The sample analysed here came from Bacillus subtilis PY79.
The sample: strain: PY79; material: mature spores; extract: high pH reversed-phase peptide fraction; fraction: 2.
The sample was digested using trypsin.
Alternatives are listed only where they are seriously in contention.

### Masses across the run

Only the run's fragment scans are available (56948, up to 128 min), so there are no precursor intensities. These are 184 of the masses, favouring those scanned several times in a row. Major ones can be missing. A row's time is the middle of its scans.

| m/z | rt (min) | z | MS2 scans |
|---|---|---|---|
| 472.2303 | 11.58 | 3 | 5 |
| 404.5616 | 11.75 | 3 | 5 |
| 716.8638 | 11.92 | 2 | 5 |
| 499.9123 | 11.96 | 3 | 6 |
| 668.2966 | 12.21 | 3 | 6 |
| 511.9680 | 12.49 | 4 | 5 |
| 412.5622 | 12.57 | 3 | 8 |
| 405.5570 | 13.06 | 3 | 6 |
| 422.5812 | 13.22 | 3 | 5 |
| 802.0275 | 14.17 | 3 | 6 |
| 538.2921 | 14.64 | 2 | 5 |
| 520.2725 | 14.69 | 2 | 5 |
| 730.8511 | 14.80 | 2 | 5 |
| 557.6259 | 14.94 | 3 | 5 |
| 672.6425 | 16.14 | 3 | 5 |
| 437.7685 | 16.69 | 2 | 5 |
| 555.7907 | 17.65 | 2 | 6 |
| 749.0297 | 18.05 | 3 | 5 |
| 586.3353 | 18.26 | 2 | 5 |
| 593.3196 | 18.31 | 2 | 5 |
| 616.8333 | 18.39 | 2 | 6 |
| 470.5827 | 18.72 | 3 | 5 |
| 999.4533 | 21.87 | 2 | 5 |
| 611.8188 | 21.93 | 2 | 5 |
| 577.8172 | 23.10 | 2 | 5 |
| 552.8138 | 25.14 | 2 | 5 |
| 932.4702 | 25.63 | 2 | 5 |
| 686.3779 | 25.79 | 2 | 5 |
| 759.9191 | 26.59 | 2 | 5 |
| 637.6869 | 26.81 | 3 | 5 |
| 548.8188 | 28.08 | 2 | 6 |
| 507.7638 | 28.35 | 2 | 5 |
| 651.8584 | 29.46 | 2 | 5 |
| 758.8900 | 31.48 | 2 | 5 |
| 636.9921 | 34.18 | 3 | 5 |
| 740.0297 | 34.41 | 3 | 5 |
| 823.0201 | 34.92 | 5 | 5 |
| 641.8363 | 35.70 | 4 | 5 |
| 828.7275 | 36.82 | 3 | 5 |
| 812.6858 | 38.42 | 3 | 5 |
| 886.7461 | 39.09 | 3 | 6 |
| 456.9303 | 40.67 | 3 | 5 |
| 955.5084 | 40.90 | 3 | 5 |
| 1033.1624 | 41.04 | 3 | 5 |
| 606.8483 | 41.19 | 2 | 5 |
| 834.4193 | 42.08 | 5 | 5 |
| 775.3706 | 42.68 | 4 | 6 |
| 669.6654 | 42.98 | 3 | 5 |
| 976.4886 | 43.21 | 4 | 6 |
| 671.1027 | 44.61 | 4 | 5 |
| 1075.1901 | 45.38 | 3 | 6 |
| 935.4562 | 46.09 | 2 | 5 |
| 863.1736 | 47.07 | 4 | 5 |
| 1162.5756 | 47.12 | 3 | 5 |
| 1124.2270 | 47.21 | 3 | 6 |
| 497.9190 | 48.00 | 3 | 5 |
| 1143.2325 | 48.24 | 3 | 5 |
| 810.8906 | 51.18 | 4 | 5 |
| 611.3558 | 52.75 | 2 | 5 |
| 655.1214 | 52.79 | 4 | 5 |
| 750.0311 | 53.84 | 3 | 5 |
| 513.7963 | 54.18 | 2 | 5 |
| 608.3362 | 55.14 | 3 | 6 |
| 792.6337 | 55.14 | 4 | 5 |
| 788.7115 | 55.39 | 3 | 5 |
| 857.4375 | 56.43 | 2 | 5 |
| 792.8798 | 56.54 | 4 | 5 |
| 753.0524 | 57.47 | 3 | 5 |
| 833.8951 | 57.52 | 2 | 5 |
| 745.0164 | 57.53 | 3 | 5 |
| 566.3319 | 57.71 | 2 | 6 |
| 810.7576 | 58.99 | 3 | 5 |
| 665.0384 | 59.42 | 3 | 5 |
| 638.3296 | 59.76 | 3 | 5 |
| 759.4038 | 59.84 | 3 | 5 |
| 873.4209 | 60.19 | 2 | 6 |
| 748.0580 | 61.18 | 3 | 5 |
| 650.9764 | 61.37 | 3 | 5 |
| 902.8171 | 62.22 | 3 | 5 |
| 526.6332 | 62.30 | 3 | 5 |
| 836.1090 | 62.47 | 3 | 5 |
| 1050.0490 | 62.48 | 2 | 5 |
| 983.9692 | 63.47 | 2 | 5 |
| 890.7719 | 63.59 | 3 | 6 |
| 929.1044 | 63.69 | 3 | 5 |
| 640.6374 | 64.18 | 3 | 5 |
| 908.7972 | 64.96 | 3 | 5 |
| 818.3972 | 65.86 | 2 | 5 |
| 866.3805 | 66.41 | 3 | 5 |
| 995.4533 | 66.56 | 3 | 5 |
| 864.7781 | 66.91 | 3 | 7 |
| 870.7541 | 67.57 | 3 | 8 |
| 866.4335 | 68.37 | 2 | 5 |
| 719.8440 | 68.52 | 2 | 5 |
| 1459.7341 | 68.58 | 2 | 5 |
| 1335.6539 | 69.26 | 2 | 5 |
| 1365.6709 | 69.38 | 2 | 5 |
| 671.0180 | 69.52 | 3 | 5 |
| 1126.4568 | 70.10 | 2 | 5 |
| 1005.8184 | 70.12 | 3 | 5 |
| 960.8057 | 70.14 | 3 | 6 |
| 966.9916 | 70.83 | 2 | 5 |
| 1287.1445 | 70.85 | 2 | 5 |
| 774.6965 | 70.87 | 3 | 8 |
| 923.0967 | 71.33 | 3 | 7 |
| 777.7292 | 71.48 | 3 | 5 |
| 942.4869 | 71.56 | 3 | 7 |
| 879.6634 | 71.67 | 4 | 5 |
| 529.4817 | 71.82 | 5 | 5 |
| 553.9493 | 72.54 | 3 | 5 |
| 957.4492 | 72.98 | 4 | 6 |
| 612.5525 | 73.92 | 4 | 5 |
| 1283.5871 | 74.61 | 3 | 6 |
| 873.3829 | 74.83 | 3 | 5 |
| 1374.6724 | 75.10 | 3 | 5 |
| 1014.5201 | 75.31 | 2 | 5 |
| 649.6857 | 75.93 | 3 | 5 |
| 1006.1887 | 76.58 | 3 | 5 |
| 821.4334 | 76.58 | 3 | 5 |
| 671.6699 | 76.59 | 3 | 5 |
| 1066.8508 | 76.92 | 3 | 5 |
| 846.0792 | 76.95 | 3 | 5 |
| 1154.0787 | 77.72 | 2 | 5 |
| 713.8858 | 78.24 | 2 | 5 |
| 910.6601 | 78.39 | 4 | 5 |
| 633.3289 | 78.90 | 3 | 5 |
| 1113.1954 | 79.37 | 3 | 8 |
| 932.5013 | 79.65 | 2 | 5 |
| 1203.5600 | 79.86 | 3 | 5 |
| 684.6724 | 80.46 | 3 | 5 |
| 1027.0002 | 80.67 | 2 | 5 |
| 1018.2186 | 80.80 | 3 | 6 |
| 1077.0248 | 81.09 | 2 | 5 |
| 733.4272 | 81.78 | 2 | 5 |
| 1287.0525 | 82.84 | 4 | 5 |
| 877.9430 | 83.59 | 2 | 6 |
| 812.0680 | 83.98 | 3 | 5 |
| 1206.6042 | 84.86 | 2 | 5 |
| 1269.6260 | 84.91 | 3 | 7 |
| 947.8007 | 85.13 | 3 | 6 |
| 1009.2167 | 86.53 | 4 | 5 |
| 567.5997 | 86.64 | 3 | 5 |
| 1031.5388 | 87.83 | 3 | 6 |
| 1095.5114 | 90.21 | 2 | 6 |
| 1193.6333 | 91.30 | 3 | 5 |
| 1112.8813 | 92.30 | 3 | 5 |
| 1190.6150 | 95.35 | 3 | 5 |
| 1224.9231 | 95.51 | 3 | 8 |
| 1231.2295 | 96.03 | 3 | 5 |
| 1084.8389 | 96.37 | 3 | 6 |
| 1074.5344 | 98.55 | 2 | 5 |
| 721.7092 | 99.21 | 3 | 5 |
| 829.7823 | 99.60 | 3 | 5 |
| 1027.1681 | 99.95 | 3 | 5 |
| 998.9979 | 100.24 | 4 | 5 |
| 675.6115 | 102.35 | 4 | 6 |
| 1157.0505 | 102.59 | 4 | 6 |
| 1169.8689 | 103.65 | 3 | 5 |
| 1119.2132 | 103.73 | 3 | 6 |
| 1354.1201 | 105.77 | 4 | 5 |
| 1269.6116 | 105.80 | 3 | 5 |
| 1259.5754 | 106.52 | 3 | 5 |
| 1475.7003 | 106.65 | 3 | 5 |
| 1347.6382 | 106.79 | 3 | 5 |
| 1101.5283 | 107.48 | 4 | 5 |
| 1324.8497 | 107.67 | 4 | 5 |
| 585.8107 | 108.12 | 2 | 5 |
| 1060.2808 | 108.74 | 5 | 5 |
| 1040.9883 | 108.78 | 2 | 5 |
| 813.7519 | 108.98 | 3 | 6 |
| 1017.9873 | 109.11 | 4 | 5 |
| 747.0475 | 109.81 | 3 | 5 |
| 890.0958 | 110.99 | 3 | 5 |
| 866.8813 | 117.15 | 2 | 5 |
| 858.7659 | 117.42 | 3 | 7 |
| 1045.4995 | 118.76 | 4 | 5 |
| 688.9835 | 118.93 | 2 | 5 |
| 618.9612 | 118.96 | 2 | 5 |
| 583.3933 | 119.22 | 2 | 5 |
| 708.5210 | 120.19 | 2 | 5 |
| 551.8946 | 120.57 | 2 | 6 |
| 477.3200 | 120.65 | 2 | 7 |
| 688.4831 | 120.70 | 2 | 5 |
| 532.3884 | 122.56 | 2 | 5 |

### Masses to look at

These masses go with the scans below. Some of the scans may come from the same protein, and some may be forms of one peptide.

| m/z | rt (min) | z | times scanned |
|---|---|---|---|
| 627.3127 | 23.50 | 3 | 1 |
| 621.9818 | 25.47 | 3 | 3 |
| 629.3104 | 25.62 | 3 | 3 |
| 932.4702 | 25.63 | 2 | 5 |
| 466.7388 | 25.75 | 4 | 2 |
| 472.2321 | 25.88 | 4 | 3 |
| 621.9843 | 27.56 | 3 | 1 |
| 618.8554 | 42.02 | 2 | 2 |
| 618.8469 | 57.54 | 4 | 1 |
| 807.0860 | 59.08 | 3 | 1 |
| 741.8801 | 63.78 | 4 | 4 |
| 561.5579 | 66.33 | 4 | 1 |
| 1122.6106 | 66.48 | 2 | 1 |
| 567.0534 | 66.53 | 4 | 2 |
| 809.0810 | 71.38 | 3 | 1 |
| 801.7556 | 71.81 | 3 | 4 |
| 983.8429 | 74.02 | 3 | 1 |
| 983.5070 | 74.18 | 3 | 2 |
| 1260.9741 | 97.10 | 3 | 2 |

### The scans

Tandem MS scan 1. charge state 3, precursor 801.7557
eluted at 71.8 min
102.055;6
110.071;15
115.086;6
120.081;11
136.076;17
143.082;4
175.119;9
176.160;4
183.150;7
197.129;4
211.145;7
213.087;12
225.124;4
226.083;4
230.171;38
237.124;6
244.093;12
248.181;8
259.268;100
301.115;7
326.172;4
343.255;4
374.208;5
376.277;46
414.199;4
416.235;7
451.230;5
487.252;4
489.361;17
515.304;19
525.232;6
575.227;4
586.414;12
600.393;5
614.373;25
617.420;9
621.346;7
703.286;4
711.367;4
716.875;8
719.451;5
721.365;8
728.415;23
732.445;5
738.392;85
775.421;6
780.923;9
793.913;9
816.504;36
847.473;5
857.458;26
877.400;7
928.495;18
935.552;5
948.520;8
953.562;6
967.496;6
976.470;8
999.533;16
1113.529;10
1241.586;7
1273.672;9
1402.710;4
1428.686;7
Fragment matches: y1 +K[TMT6plex] 376.277, y2 +L 489.361, y3 +Q 617.420, y4 +D 732.445, y5 +D 847.473, y6 +T 948.520, y11++ 738.392, b2 +[TMT6plex]-GE 416.235, b3 +V 515.304, b4 +V 614.373, b5 +N 728.415, b6 +E 857.458, b7 +A 928.495, b8 +A 999.533, y3-NH3 600.393, AA-CO internal 115.086, AA internal 143.082, PD internal 213.087, NE-H2O internal 226.083, NE internal 244.093, PDL internal 326.172, VNEA internal 414.199, immonium E 102.055, cleaved tag 230.171
Candidates, best first:
* [TMT6plex]-GEVVNEAAMPDLTDDQLK[TMT6plex], probability 0.99

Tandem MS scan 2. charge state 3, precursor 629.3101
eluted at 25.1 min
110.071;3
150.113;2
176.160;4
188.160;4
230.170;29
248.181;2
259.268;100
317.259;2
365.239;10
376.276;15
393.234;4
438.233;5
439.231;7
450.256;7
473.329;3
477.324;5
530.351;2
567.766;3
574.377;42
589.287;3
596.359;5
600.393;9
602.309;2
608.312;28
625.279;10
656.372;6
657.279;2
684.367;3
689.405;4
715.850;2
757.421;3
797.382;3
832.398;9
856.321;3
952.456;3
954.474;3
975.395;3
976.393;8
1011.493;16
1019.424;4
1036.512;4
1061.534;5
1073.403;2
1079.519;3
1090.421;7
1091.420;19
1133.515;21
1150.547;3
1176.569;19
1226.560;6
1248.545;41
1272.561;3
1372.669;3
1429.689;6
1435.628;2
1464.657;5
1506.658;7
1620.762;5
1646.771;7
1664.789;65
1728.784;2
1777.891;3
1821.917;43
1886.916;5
Fragment matches: y1 +K[TMT6plex] 376.276, y2 +T 477.324, y3 +P 574.377, y4 +D 689.405, y7 +AGD[Cation:Na] 954.474, b1 +[TMT6plex]-Y 393.234, b2 +G 450.256, b4 +PH 684.367, y11-CH4SO 1372.669, y12-CH4SO 1429.689, b9-CH4SO 1133.515, b10-CH4SO 1248.545, a1 365.239, a4 656.372, immonium H 110.071, cleaved tag 230.170
Candidates, best first:
* [TMT6plex]-YGPHTM[Oxidation]AGDDPTK[TMT6plex] + a sodium ion in place of a proton (+21.982 Da) (site open), probability 0.40

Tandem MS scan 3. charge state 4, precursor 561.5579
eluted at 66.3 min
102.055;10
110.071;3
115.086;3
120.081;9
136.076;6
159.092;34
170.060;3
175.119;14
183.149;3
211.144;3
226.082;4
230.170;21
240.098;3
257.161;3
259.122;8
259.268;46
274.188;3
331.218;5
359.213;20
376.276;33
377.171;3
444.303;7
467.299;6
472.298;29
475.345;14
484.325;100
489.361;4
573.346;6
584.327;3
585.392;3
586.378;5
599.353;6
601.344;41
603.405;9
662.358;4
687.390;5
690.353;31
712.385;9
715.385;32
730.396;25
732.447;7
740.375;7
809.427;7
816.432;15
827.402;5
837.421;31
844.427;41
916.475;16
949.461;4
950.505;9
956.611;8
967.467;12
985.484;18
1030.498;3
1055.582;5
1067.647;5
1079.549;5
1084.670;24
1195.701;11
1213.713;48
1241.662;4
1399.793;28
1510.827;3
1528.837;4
Fragment matches: y1 +R 175.119, y2 +V 274.188, y4 +PL 484.325, y5 +D 599.353, y6 +K[TMT6plex] 956.611, y7 +Q 1084.670, y8 +E 1213.713, y9 +W 1399.793, y10 +E 1528.837, b1 +[TMT6plex]-E 359.213, b2 +I 472.298, b3 +E 601.344, b4 +N 715.385, b5 +E 844.427, b6 +W 1030.498, y2-NH3 257.161, y4-NH3 467.299, y7-NH3 1067.647, y8-H2O 1195.701, y10-H2O 1510.827, b5-NH3 827.402, a1 331.218, a2 444.303, a3 573.346, a4 687.390, a5 816.432, PL-CO internal 183.149, PL internal 211.144, EQK[TMT6plex]D internal 730.396, immonium E 102.055, immonium W 159.092, cleaved tag 230.170
Candidates, best first:
* [TMT6plex]-EIENEWEQK[TMT6plex]DPLVR, probability 0.99

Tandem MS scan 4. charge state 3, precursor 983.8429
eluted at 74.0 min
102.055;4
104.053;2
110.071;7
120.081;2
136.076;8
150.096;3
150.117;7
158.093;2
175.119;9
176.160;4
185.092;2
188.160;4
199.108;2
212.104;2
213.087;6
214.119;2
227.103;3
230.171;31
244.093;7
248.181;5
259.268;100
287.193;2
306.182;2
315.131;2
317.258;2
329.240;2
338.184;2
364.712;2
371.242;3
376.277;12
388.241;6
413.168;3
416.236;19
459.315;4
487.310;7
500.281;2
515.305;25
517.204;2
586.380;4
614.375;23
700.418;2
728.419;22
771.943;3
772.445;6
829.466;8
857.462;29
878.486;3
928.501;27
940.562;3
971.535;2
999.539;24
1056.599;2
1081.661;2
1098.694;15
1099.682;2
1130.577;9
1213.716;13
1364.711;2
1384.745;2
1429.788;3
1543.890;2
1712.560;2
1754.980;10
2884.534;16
Fragment matches: y1 +R 175.119, b1 +[TMT6plex]-G 287.193, b2 +E 416.236, b3 +V 515.305, b4 +V 614.375, b5 +N 728.419, b6 +E 857.462, b7 +A 928.501, b8 +A 999.539, b9 +M 1130.577, y1-NH3 158.093, y3-CH4SO 371.242, y7-CH4SO 1098.694, y8-CH4SO 1213.716, y10-CH4SO 1429.788, a2 388.241, a3 487.310, a4 586.380, a6 829.466, a8 971.535, NEA internal 315.131, immonium E 102.055, immonium M 104.053, cleaved tag 230.171
Candidates, best first:
* [TMT6plex]-GEVVNEAAMPDLTDDQLK[TMT6plex]ELM[Oxidation]R isolated at M+1, probability 0.85

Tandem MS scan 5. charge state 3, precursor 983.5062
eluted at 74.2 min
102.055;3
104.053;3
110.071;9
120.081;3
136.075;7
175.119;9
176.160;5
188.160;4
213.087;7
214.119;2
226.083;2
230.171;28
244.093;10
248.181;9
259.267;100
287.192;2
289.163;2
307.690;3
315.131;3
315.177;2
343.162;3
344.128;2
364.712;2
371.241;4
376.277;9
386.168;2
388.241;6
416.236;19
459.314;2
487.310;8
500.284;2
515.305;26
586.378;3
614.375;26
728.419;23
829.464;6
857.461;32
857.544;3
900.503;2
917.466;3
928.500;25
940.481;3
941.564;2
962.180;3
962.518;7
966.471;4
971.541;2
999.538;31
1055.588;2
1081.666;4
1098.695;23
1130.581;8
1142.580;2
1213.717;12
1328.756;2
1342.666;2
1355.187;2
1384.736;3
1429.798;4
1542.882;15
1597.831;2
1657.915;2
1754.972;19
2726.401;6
Compared with scan 1, this peptide measures about 545.25 Da heavier. Recurring here: that scan's b2, b3, b4, b5, b6, b7 and b8.
Fragment matches: y1 +R 175.119, b1 +[TMT6plex]-G 287.192, b2 +E 416.236, b3 +V 515.305, b4 +V 614.375, b5 +N 728.419, b6 +E 857.461, b7 +A 928.500, b8 +A 999.538, b9 +M 1130.581, b11 +PD 1342.666, y3-CH4SO 371.241, y4-CH4SO 500.284, y5-CH4SO 857.544, y7-CH4SO 1098.695, y8-CH4SO 1213.717, y10-CH4SO 1429.798, y11-CH4SO 1542.882, y12-CH4SO 1657.915, a2 388.241, a3 487.310, a4 586.378, a6 829.464, a7 900.503, a8 971.541, p-CH4SO+++ 962.180, NEA internal 315.131, VNE internal 343.162, MPD internal 344.128, NEAA internal 386.168, immonium E 102.055, immonium M 104.053, cleaved tag 230.171, p-CH4SO+++ 13C 962.518
Candidates, best first:
* [TMT6plex]-GEVVNEAAMPDLTDDQLK[TMT6plex]ELM[Oxidation]R, probability 0.99

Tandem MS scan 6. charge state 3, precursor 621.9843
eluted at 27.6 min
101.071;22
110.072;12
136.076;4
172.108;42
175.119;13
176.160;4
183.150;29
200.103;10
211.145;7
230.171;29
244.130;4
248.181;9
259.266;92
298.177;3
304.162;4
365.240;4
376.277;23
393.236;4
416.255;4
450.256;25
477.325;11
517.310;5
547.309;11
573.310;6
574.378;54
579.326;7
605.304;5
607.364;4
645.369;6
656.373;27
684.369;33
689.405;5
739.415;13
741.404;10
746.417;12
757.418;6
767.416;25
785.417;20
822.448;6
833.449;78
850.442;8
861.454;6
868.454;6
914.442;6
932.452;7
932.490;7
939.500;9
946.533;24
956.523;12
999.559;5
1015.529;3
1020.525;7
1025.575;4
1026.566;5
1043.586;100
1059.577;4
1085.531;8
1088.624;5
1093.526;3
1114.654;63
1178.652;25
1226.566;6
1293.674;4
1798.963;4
Fragment matches: y1 +K[TMT6plex] 376.277, y2 +T 477.325, y3 +P 574.378, y4 +D 689.405, y6 +GD 861.454, y7 +A 932.490, b1 +[TMT6plex]-Y 393.236, b2 +G 450.256, b3 +P 547.309, b4 +H 684.369, b5 +T 785.417, b6 +M[Oxidation] 932.452, y8-CH4SO 1015.529, b6-CH4SO 868.454, b6-H2O 914.442, b10-CH4SO 1226.566, a1 365.240, a4 656.373, a5 757.418, immonium H 110.072, immonium Y 136.076, cleaved tag 230.171
Candidates, best first:
* [TMT6plex]-YGPHTM[Oxidation]AGDDPTK[TMT6plex], probability 0.99

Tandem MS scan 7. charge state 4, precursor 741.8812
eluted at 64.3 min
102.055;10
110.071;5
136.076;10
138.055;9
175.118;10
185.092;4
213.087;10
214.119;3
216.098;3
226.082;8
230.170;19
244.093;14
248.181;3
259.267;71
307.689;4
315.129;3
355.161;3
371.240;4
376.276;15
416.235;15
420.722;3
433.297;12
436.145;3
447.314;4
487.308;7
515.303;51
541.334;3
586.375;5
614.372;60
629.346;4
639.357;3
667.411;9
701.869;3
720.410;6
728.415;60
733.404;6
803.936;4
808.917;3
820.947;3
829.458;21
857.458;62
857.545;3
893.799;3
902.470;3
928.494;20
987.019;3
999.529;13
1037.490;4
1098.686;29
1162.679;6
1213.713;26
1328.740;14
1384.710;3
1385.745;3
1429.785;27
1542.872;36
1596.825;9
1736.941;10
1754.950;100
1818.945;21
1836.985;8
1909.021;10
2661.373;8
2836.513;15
Relative to scan 5, this peptide measures about 16.00 Da heavier. Recurring here: that scan's b2, b3, b4, b5, b6, b7, b8 and y1.
Fragment matches: y1 +R 175.118, y7 1162.679, y8++ +D 639.357, y11++ +LTD 803.936, y13 +PD 1818.945, b2 +[TMT6plex]-GE 416.235, b3 +V 515.303, b4 +V 614.372, b5 +N 728.415, b6 +E 857.458, b7 +A 928.494, b8 +A 999.529, y3-CH4SO 371.240, y5-CH4SO 857.545, y7-CH4SO 1098.686, y8-CH4SO 1213.713, y9-CH4SO 1328.740, y10-CH4SO 1429.785, y11-CH4SO 1542.872, y13-CH4SO 1754.950, a3 487.308, a4 586.375, a6 829.458, NEA internal 315.129, immonium E 102.055, cleaved tag 230.170
Candidates, best first:
* [TMT6plex]-GEVVNEAAM[Oxidation]PDLTDDQLK[TMT6plex]ELM[Oxidation]R, probability 0.99

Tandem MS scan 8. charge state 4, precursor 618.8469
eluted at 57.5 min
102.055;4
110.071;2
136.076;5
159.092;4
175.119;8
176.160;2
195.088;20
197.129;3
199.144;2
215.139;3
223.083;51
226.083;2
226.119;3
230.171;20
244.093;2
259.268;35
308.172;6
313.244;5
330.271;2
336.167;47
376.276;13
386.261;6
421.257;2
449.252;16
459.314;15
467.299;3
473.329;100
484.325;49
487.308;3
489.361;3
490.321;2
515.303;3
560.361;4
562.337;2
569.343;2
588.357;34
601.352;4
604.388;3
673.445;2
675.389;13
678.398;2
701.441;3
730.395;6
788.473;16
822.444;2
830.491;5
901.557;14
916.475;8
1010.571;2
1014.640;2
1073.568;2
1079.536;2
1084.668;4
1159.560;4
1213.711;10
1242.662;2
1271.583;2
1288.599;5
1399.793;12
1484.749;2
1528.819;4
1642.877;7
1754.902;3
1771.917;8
Against scan 3, the neutral mass is about 229.16 Da heavier. Shared peaks include that scan's y1, y4, y7, y8 and y9. Moved by the same mass: that scan's b1 to 588.357 (b3 here), b2 to 701.441 (b4 here), b3 to 830.491 (b5 here), b5 to 1073.568 (b7 here).
Fragment matches: y1 +R 175.119, y4 +PLV 484.325, y7 +QK[TMT6plex]D 1084.668, y8 +E 1213.711, y9 +W 1399.793, y11 +NE 1642.877, y12 +E 1771.917, b2 +TK[TMT6plex] 459.314, b3 +E 588.357, b4 +I 701.441, b5 +E 830.491, b7 +NE 1073.568, y4-NH3 467.299, y12-NH3 1754.902, a3 560.361, a4 673.445, QK[TMT6plex]D internal 601.352, EQK[TMT6plex]D internal 730.395, immonium E 102.055, immonium W 159.092, cleaved tag 230.171
Candidates, best first:
* TK[TMT6plex]EIENEWEQK[TMT6plex]DPLVR, probability 0.99

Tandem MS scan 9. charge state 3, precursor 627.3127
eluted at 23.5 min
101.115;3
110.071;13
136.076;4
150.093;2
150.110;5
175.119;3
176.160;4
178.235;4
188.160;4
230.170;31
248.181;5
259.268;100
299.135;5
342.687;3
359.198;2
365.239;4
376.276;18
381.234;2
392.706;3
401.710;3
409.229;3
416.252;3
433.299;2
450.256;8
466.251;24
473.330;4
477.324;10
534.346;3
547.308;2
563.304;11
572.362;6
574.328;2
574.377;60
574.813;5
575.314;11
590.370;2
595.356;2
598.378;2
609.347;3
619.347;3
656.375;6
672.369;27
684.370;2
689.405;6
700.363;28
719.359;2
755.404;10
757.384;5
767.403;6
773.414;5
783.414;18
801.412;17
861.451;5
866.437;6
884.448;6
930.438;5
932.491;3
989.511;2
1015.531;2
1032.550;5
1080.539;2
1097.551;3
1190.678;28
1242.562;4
Fragment matches: y1 +K[TMT6plex] 376.276, y2 +T 477.324, y3 +P 574.377, y4 +D 689.405, y6 +GD 861.451, y7 +A 932.491, b2 +[TMT6plex]-YG 450.256, b3 +P[Oxidation] 563.304, b4 +H 700.363, b5 +T 801.412, y8-CH4SO 1015.531, b6-CH4SO 884.448, b6-H2O 930.438, b10-CH4SO 1242.562, a1 365.239, a4 672.369, a5 773.414, immonium H 110.071, immonium Y 136.076, cleaved tag 230.170
Candidates, best first:
* [TMT6plex]-YGP[Oxidation]HTM[Oxidation]AGDDPTK[TMT6plex], probability 0.40

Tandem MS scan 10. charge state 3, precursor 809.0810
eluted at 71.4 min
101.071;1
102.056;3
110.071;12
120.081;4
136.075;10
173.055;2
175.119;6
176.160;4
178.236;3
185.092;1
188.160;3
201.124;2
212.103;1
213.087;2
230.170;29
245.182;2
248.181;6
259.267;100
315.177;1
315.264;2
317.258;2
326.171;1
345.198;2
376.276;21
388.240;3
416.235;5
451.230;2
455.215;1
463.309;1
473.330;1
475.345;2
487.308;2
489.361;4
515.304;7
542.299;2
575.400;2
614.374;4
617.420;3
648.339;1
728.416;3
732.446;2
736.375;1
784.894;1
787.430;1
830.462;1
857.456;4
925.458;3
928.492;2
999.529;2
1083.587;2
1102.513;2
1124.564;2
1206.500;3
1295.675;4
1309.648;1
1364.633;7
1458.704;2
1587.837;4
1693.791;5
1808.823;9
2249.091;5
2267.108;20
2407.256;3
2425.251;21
Against scan 1, this peptide measures about 21.98 Da heavier. Recurring here: that scan's b5, b6, b7, b8, y1, y2, y3 and y4.
Fragment matches: y1 +K[TMT6plex] 376.276, y2 +L 489.361, y2++ 245.182, y3 +Q 617.420, y4 +D 732.446, y9 1295.675, y9++ 648.339, y12++ +AAM 784.894, b2 +[TMT6plex]-GE 416.235, b3 +V 515.304, b4 +V 614.374, b5 +N 728.416, b6 +E 857.456, b7 +A 928.492, b8 +A 999.529, b11 +MPD[Cation:Na] 1364.633, b14 +LTD 1693.791, b15 +D 1808.823, a2 388.240, a3 487.308, immonium Q 101.071, immonium E 102.056, cleaved tag 230.170
Candidates, best first:
* [TMT6plex]-GEVVNEAAMPDLTDDQLK[TMT6plex] with a sodium ion in place of a proton (+21.982 Da) (unlocalised), probability 0.90

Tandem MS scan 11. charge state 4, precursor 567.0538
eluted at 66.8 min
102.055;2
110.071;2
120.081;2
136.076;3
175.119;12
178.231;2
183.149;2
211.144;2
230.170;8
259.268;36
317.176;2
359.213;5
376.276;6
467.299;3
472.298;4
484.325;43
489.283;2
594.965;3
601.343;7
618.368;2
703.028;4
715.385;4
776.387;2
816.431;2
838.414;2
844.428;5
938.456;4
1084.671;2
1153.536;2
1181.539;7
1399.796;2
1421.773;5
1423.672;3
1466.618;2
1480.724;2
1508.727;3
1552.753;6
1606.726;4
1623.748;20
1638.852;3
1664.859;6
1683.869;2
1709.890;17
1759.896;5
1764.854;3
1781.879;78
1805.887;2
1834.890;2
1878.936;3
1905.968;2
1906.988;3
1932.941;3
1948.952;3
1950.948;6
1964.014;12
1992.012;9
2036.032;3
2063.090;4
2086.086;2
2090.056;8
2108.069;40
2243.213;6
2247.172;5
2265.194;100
Against scan 3, this peptide measures about 21.98 Da heavier. The peaks in common include that scan's b1, b2, b3, b4, b5, y1, y4 and y7. Shifted by that mass: that scan's y9 to 1421.773.
Fragment matches: y1 +R 175.119, y4 +PLV 484.325, y7 +QK[TMT6plex]D 1084.671, y9 +WE[Cation:Na] 1421.773, y11 +NE 1664.859, y13 +IE 1906.988, b1 +[TMT6plex]-E 359.213, b2 +I 472.298, b3 +E 601.343, b4 +N 715.385, b5 +E 844.428, b7 +WE[Cation:Na] 1181.539, b10 +QK[TMT6plex]D 1781.879, b11 +P 1878.936, b12 +L 1992.012, y4-NH3 467.299, b10-NH3 1764.854, a5 816.431, a7 1153.536, a12 1964.014, p 2265.194, immonium E 102.055, cleaved tag 230.170
Candidates, best first:
* [TMT6plex]-EIENEWEQK[TMT6plex]DPLVR with a sodium ion in place of a proton (+21.982 Da); the site is not settled, probability 0.90

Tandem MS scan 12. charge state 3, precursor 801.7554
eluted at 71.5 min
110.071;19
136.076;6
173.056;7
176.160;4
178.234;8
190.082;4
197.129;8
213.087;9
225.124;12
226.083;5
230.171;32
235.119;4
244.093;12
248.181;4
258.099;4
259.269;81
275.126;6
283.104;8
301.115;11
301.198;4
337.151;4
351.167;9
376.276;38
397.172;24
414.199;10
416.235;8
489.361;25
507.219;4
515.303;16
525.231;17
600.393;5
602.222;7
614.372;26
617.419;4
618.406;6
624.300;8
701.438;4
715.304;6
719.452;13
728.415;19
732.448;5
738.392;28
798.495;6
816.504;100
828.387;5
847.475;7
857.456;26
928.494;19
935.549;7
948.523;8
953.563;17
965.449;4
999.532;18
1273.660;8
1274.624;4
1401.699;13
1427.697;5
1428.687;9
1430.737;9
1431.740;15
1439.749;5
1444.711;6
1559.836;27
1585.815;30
Same precursor as scan 1 and at about the same time. Recurring here: scan 1's b8, y1, y2, y3, y4, y5, y6 and y11++.
Fragment matches: y1 +K[TMT6plex] 376.276, y2 +L 489.361, y3 +Q 617.419, y4 +D 732.448, y5 +D 847.475, y6 +T 948.523, y11++ 738.392, b2 +[TMT6plex]-GE 416.235, b3 +V 515.303, b4 +V 614.372, b5 +N 728.415, b6 +E 857.456, b7 +A 928.494, b8 +A 999.532, y3-NH3 600.393, VNEA internal 414.199, cleaved tag 230.171
Candidates, best first:
* [TMT6plex]-GEVVNEAAMPDLTDDQLK[TMT6plex], probability 0.99

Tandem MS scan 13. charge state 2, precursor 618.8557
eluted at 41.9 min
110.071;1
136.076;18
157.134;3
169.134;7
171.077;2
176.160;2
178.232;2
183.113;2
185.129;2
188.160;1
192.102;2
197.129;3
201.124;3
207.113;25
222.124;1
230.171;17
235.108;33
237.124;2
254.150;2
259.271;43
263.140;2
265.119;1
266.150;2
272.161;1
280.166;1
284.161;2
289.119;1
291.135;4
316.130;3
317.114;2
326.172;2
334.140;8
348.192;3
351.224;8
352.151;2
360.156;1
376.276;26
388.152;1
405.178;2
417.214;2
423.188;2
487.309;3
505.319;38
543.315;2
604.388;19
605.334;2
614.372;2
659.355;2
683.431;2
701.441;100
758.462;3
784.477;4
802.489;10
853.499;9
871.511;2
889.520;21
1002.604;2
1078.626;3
Fragment matches: y1 +K[TMT6plex] 376.276, y2 +E 505.319, y3 +V 604.388, y4 +P 701.441, y4++ 351.224, y5 +T 802.489, y6 +S 889.520, y7 +I 1002.604, b2 +YA 235.108, b3 +I 348.192, y2-H2O 487.309, y4-H2O 683.431, y5-H2O 784.477, y6-H2O 871.511, b4-H2O 417.214, a2 207.113, AI-CO internal 157.134, PV-CO internal 169.134, IS-H2O internal 183.113, AI internal 185.129, PV internal 197.129, IS internal 201.124, AIS-H2O internal 254.150, AIS internal 272.161, PVE internal 326.172, immonium Y 136.076, cleaved tag 230.171
Candidates, best first:
* YAISTPVEK[TMT6plex], probability 0.99

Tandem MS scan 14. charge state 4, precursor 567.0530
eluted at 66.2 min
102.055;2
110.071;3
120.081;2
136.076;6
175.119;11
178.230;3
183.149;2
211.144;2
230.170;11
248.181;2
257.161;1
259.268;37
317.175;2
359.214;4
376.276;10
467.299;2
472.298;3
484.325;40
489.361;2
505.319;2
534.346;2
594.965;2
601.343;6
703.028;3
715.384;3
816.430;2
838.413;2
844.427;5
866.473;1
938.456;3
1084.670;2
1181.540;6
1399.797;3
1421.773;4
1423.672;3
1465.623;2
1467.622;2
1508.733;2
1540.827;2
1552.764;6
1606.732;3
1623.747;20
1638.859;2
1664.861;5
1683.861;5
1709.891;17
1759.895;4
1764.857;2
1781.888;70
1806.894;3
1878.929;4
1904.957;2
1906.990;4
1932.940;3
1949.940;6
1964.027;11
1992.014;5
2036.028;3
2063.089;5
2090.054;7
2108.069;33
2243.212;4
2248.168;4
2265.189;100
Same precursor as scan 11. Shared peaks include that scan's b11, b12, y1, y4, y7, y9, y11 and y13.
Fragment matches: y1 +R 175.119, y4 +PLV 484.325, y7 +QK[TMT6plex]D 1084.670, y9 +WE[Cation:Na] 1421.773, y11 +NE 1664.861, y13 +IE 1906.990, b1 +[TMT6plex]-E 359.214, b2 +I 472.298, b3 +E 601.343, b4 +N 715.384, b5 +E 844.427, b7 +WE[Cation:Na] 1181.540, b10 +QK[TMT6plex]D 1781.888, b11 +P 1878.929, b12 +L 1992.014, y2-NH3 257.161, y4-NH3 467.299, b10-NH3 1764.857, a5 816.430, a12 1964.027, p 2265.189, immonium E 102.055, cleaved tag 230.170
Candidates, best first:
* [TMT6plex]-EIENEWEQK[TMT6plex]DPLVR plus a sodium ion in place of a proton (+21.982 Da), site not determined, probability 0.90

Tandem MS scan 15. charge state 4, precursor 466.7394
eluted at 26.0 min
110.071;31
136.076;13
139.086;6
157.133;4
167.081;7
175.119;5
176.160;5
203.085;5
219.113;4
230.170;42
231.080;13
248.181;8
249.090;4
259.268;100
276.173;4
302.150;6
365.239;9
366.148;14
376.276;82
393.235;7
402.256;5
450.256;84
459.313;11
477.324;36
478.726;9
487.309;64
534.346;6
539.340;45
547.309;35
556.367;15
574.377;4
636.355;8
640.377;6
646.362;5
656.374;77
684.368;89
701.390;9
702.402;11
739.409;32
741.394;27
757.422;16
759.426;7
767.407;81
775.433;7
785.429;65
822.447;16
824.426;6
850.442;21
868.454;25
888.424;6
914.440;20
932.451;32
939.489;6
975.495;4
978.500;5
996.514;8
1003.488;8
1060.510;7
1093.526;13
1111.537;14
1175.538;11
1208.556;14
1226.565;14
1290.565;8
The same neutral mass as scan 6, at another charge, but 2 min earlier. Shared peaks include that scan's b1, b2, b3, b4, b6, y1, y2 and y3.
Fragment matches: y1 +K[TMT6plex] 376.276, y2 +T 477.324, y3 +P 574.377, b1 +[TMT6plex]-Y 393.235, b2 +G 450.256, b3 +P 547.309, b4 +H 684.368, b6 +TM[Oxidation] 932.451, b7 +A 1003.488, b8 +G 1060.510, b9 +D 1175.538, b10 +D 1290.565, y2-H2O 459.313, y3-H2O 556.367, b5-H2O 767.407, b6-CH4SO 868.454, b6-H2O 914.440, b7-CH4SO 939.489, b8-CH4SO 996.514, b9-CH4SO 1111.537, b10-CH4SO 1226.565, a1 365.239, a4 656.374, a7 975.495, TM[Oxidation]-H2O internal 231.080, TM[Oxidation] internal 249.090, immonium H 110.071, immonium Y 136.076, cleaved tag 230.170
Candidates, best first:
* [TMT6plex]-YGPHTM[Oxidation]AGDDPTK[TMT6plex], probability 0.99

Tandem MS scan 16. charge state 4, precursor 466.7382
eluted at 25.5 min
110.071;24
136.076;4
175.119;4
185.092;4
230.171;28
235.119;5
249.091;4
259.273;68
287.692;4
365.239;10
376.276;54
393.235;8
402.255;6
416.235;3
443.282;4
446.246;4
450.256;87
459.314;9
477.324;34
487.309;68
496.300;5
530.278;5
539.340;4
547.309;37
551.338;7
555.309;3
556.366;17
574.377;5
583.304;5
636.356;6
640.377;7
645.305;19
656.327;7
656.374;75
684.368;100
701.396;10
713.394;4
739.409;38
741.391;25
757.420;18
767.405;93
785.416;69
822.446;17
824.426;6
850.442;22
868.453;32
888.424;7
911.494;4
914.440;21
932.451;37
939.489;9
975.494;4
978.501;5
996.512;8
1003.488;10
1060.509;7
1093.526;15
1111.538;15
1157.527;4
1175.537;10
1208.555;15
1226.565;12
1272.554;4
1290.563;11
Same precursor as scan 15. Shared peaks include that scan's b6, b7, b8, b9, b10, y1, y2 and y3.
Fragment matches: y1 +K[TMT6plex] 376.276, y2 +T 477.324, y3 +P 574.377, y3++ 287.692, b1 +[TMT6plex]-Y 393.235, b2 +G 450.256, b3 +P 547.309, b4 +H 684.368, b5 +T 785.416, b6 +M[Oxidation] 932.451, b7 +A 1003.488, b8 +G 1060.509, b9 +D 1175.537, b10 +D 1290.563, y2-H2O 459.314, y3-H2O 556.366, b5-H2O 767.405, b6-CH4SO 868.453, b6-H2O 914.440, b7-CH4SO 939.489, b8-CH4SO 996.512, b9-CH4SO 1111.538, b9-H2O 1157.527, b10-CH4SO 1226.565, b10-H2O 1272.554, a1 365.239, a4 656.374, a5 757.420, a7 975.494, PH internal 235.119, TM[Oxidation] internal 249.091, immonium H 110.071, immonium Y 136.076, cleaved tag 230.171
Candidates, best first:
* [TMT6plex]-YGPHTM[Oxidation]AGDDPTK[TMT6plex], probability 0.99
Likely interfering peptide: [TMT6plex]-DANDVC[Carbamidomethyl]AHIR (3+, m/z 467.24): y1 175.119, b2 416.235, y4 496.300, b3 530.278, b4 645.305, y5 656.327

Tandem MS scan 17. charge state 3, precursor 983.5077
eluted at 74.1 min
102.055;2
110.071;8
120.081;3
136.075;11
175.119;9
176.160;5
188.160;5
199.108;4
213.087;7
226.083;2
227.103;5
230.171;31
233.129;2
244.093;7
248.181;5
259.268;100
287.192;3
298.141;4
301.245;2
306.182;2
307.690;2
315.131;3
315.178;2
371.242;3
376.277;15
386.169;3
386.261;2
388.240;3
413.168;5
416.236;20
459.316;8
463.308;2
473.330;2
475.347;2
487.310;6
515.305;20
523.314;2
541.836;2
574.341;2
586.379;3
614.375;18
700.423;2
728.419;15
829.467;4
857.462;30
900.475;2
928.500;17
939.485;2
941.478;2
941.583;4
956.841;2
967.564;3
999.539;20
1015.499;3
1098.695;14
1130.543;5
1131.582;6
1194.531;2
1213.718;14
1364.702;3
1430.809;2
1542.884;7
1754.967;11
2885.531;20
Fragment matches: y1 +R 175.119, b1 +[TMT6plex]-G 287.192, b2 +E 416.236, b3 +V 515.305, b4 +V 614.375, b5 +N 728.419, b6 +E 857.462, b7 +A 928.500, b8 +A 999.539, y3-CH4SO 371.242, y7-CH4SO 1098.695, y8-CH4SO 1213.718, y11-CH4SO 1542.884, y13-CH4SO 1754.967, a2 388.240, a3 487.310, a4 586.379, a5 700.423, a6 829.467, NEA internal 315.131, NEAA internal 386.169, immonium E 102.055, cleaved tag 230.171
Candidates, best first:
* [TMT6plex]-GEVVNEAAMPDLTDDQLK[TMT6plex]ELM[Oxidation]R, probability 0.50
* [TMT6plex]-GEVVNEAAM[Oxidation]PDLTDDQLK[TMT6plex]ELMR, probability 0.40
The site of the modification is ambiguous.

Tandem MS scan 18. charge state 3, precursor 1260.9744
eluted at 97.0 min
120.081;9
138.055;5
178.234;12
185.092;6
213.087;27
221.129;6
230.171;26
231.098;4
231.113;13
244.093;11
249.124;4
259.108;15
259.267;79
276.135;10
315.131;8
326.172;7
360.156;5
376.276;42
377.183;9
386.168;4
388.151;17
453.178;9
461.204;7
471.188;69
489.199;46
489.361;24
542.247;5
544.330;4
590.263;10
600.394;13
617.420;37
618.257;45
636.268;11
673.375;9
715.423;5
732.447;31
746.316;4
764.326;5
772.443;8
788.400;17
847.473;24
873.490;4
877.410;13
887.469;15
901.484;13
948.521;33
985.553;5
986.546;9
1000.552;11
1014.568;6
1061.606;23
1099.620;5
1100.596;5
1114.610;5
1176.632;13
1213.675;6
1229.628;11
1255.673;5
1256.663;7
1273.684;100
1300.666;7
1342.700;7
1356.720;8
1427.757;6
Relative to scan 1, the neutral mass is about 1377.66 Da heavier. Recurring here: scan 1's y1, y2, y3, y4, y5 and y6.
Fragment matches: y1 +K[TMT6plex] 376.276, y2 +L 489.361, y3 +Q 617.420, y4 +D 732.447, y5 +D 847.473, y6 +T 948.521, y7 +L 1061.606, y8 +D 1176.632, y9 +P 1273.684, b2 +QF 276.135, y3-NH3 600.394, y4-NH3 715.423, y9-H2O 1255.673, y9-NH3 1256.663, b2-NH3 259.108, b3-NH3 388.151, b4-NH3 489.199, b5-NH3 636.268, b6-NH3 764.326, b7-NH3 877.410, a3 377.183, PD-CO internal 185.092, PD internal 213.087, TF-CO internal 221.129, ET internal 231.098, TF-H2O internal 231.113, NE internal 244.093, TF internal 249.124, NEA internal 315.131, PDL internal 326.172, NEAA internal 386.168, PDLTD internal 542.247, EK[TMT6plex]G internal 544.330, EK[TMT6plex]GE internal 673.375, immonium F 120.081, cleaved tag 230.171
Candidates, best first:
* QFETFQILNEK[TMT6plex]GEVVNEAAMPDLTDDQLK[TMT6plex], probability 0.90

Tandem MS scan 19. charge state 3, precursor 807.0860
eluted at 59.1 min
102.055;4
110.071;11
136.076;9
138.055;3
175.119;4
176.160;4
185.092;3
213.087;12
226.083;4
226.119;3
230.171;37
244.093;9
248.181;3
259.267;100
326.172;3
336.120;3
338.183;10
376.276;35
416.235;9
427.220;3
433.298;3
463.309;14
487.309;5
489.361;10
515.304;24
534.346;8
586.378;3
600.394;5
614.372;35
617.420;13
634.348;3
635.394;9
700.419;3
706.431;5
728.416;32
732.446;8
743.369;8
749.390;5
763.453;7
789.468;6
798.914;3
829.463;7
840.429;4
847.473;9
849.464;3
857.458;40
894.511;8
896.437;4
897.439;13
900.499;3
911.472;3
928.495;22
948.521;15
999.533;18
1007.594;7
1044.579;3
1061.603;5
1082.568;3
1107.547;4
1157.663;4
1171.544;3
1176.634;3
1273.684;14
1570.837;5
Against scan 1, the neutral mass is about 15.99 Da heavier. Shared peaks include scan 1's b7, b8, y1, y2, y3, y4, y5 and y6.
Fragment matches: y1 +K[TMT6plex] 376.276, y2 +L 489.361, y3 +Q 617.420, y4 +D 732.446, y5 +D 847.473, y6 +T 948.521, y7 +L 1061.603, y8 +D 1176.634, y9 +P 1273.684, b2 +[TMT6plex]-GE 416.235, b3 +V 515.304, b4 +V 614.372, b5 +N 728.416, b6 +E 857.458, b7 +A 928.495, b8 +A 999.533, y3-NH3 600.394, y5-H2O 829.463, y7-NH3 1044.579, b6-NH3 840.429, b7-NH3 911.472, b9-CH4SO 1082.568, a3 487.309, a4 586.378, a5 700.419, a7 900.499, PD-CO internal 185.092, PD internal 213.087, NE-H2O internal 226.083, NE internal 244.093, PDL internal 326.172, PDLT internal 427.220, immonium E 102.055, cleaved tag 230.171
Candidates, best first:
* [TMT6plex]-GEVVNEAAM[Oxidation]PDLTDDQLK[TMT6plex], probability 0.99

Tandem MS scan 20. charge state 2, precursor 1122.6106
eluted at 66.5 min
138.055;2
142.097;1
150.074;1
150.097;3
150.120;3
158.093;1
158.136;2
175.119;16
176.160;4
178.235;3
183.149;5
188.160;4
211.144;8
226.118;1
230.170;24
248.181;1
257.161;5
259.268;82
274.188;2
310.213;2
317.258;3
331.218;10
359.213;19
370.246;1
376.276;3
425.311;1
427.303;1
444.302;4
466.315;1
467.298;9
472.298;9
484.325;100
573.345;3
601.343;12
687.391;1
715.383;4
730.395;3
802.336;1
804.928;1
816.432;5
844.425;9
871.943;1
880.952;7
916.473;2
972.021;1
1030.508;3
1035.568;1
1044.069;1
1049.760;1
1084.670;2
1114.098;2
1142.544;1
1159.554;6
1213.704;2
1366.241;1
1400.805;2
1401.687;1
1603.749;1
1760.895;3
Fragment matches: y1 +R 175.119, y2 +V 274.188, y4 +PL 484.325, y7 +QK[TMT6plex]D 1084.670, y8 +E 1213.704, b1 +[TMT6plex]-E 359.213, b2 +I 472.298, b3 +E 601.343, b4 +N 715.383, b5 +E 844.425, b6 +W 1030.508, b7 +E 1159.554, y1-NH3 158.093, y2-NH3 257.161, y3-NH3 370.246, y4-H2O 466.315, y4-NH3 467.298, b10-NH3++ 871.943, a1 331.218, a2 444.302, a3 573.345, a4 687.391, a5 816.432, PL-CO internal 183.149, PL internal 211.144, PLV internal 310.213, EQK[TMT6plex]D internal 730.395, cleaved tag 230.170
Candidates, best first:
* [TMT6plex]-EIENEWEQK[TMT6plex]DPLVR isolated at M+1, probability 0.99

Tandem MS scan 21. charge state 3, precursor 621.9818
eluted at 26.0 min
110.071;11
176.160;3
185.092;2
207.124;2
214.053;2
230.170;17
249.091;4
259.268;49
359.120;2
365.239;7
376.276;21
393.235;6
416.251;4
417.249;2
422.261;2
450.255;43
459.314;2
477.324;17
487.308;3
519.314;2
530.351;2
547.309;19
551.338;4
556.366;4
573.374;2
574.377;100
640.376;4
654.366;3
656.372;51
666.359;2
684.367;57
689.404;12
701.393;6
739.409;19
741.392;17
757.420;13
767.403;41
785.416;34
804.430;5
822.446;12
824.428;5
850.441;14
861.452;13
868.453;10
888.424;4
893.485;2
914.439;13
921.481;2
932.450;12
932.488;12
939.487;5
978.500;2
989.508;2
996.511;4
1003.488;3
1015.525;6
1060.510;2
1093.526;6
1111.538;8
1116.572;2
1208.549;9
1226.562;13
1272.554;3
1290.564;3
Same neutral mass as scan 16, in a different charge state and at about the same time. Recurring here: scan 16's b5, b6, b7, b8, b10, y1, y2 and y3.
Fragment matches: y1 +K[TMT6plex] 376.276, y2 +T 477.324, y3 +P 574.377, y4 +D 689.404, y5 +D 804.430, y6 +G 861.452, y7 +A 932.488, b1 +[TMT6plex]-Y 393.235, b2 +G 450.255, b3 +P 547.309, b4 +H 684.367, b5 +T 785.416, b6 +M[Oxidation] 932.450, b7 +A 1003.488, b8 +G 1060.510, b10 +DD 1290.564, y2-H2O 459.314, y3-H2O 556.366, y8-CH4SO 1015.525, y9-CH4SO 1116.572, b4-H2O 666.359, b5-H2O 767.403, b6-CH4SO 868.453, b6-H2O 914.439, b7-CH4SO 939.487, b8-CH4SO 996.511, b9-CH4SO 1111.538, b10-CH4SO 1226.562, b10-H2O 1272.554, a1 365.239, a2 422.261, a3 519.314, a4 656.372, a5 757.420, TM[Oxidation] internal 249.091, AGDD internal 359.120, immonium H 110.071, cleaved tag 230.170
Candidates, best first:
* [TMT6plex]-YGPHTM[Oxidation]AGDDPTK[TMT6plex], probability 0.99

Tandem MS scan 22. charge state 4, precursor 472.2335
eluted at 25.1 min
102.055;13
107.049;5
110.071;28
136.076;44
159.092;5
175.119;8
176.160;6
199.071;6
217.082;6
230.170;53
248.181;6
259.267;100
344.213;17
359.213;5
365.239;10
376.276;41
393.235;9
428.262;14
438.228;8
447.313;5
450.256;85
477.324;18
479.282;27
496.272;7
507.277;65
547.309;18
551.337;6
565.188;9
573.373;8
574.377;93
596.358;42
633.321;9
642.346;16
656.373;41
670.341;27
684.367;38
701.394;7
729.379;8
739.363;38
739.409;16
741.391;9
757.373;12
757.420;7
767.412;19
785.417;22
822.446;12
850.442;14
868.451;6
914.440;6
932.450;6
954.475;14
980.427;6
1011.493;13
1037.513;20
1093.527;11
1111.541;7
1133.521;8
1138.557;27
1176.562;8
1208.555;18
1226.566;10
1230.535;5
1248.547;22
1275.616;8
Relative to scan 6, this peptide measures about 21.97 Da heavier. The peaks in common include scan 6's b2, b3, b4, b5, b6, y1, y2 and y3. Moved by the same mass: scan 6's y7 to 954.475.
Fragment matches: y1 +K[TMT6plex] 376.276, y2 +T 477.324, y3 +P 574.377, y7 954.475, b1 +[TMT6plex]-Y 393.235, b2 +G 450.256, b3 +P 547.309, b4 +H 684.367, b5 +T 785.417, b6 +M[Oxidation] 932.450, y8-CH4SO 1037.513, y9-CH4SO 1138.557, y10-CH4SO 1275.616, b5-H2O 767.412, b6-CH4SO 868.451, b6-H2O 914.440, b9-CH4SO 1111.541, b10-CH4SO 1248.547, a1 365.239, a4 656.373, a5 757.420, immonium H 110.071, immonium Y 136.076, cleaved tag 230.170
Candidates, best first:
* [TMT6plex]-YGPHTM[Oxidation]AGDDPTK[TMT6plex] + a sodium ion in place of a proton (+21.982 Da) (site open), probability 0.90

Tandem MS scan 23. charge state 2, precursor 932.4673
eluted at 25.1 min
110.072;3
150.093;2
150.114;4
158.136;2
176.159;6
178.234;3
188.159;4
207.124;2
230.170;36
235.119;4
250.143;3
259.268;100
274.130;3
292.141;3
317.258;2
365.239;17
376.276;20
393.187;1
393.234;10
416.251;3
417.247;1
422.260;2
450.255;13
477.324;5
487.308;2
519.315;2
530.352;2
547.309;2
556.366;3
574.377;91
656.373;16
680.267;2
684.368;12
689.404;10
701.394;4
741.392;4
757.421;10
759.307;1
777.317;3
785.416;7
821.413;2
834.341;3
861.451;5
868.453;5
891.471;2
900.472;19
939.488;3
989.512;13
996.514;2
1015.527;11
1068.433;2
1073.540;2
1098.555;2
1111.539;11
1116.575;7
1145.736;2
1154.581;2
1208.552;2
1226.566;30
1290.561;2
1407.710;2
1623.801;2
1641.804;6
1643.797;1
Same neutral mass as scan 21, in a different charge state. The peaks in common include scan 21's b4, b5, b10, y1, y2, y3, y4 and y6.
Fragment matches: y1 +K[TMT6plex] 376.276, y2 +T 477.324, y3 +P 574.377, y4 +D 689.404, y6 +GD 861.451, b1 +[TMT6plex]-Y 393.234, b2 +G 450.255, b3 +P 547.309, b4 +H 684.368, b5 +T 785.416, b10 1290.561, y3-H2O 556.366, y8-CH4SO 1015.527, y9-CH4SO 1116.575, y12-CH4SO 1407.710, b6-CH4SO 868.453, b7-CH4SO 939.488, b8-CH4SO 996.514, b9-CH4SO 1111.539, b10-CH4SO 1226.566, a1 365.239, a2 422.260, a3 519.315, a4 656.373, a5 757.421, p-CH4SO++ 900.472, GPH internal 292.141, GPHT internal 393.187, immonium H 110.072, cleaved tag 230.170
Candidates, best first:
* [TMT6plex]-YGPHTM[Oxidation]AGDDPTK[TMT6plex], probability 0.99

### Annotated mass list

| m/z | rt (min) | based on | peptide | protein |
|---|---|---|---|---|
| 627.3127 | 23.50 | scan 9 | [TMT6plex]-YGP[Oxidation]HTM[Oxidation]AGDDPTK[TMT6plex] (only a guess) | pdhA, if the peptide is right |
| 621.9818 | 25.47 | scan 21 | [TMT6plex]-YGPHTM[Oxidation]AGDDPTK[TMT6plex] | pdhA |
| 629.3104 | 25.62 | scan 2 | [TMT6plex]-YGPHTM[Oxidation]AGDDPTK[TMT6plex], carrying a sodium ion in place of a proton (+21.982 Da) at an undetermined site (only a guess) | pdhA, if the peptide is right |
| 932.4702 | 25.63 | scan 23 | [TMT6plex]-YGPHTM[Oxidation]AGDDPTK[TMT6plex] | pdhA |
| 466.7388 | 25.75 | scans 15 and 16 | [TMT6plex]-YGPHTM[Oxidation]AGDDPTK[TMT6plex] | pdhA |
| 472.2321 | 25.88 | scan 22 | [TMT6plex]-YGPHTM[Oxidation]AGDDPTK[TMT6plex] plus a sodium ion in place of a proton (+21.982 Da), site not determined | pdhA |
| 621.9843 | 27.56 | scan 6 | [TMT6plex]-YGPHTM[Oxidation]AGDDPTK[TMT6plex] | pdhA |
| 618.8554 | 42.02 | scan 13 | YAISTPVEK[TMT6plex] | pdhA |
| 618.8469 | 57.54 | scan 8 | TK[TMT6plex]EIENEWEQK[TMT6plex]DPLVR | pdhA |
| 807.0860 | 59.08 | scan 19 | [TMT6plex]-GEVVNEAAM[Oxidation]PDLTDDQLK[TMT6plex] | pdhA |
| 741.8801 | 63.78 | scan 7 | [TMT6plex]-GEVVNEAAM[Oxidation]PDLTDDQLK[TMT6plex]ELM[Oxidation]R | pdhA |
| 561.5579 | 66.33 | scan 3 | [TMT6plex]-EIENEWEQK[TMT6plex]DPLVR | pdhA |
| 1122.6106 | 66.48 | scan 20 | [TMT6plex]-EIENEWEQK[TMT6plex]DPLVR isolated at M+1 | pdhA |
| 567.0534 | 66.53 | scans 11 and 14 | [TMT6plex]-EIENEWEQK[TMT6plex]DPLVR with a sodium ion in place of a proton (+21.982 Da); the site is not settled | pdhA |
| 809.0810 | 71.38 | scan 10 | [TMT6plex]-GEVVNEAAMPDLTDDQLK[TMT6plex] with a sodium ion in place of a proton (+21.982 Da) (unlocalised) | pdhA |
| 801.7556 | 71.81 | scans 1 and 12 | [TMT6plex]-GEVVNEAAMPDLTDDQLK[TMT6plex] | pdhA |
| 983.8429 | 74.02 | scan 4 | [TMT6plex]-GEVVNEAAMPDLTDDQLK[TMT6plex]ELM[Oxidation]R isolated at M+1 | pdhA |
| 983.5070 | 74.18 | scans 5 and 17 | [TMT6plex]-GEVVNEAAMPDLTDDQLK[TMT6plex]ELM[Oxidation]R | pdhA |
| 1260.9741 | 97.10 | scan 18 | QFETFQILNEK[TMT6plex]GEVVNEAAMPDLTDDQLK[TMT6plex] | pdhA |

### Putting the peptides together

- Scans 1, 3, 4, 5, 6, 7, 8, 10, 11, 12, 13, 14, 15, 16, 17, 18, 19, 20, 21, 22 and 23: 7 peptides of Pyruvate dehydrogenase E1 component subunit alpha (pdhA, P21881). These scans cover residues 22-54, 207-215, 271-283 and 286-301 of its 371 residues. Scans 2 and 9 may belong here too.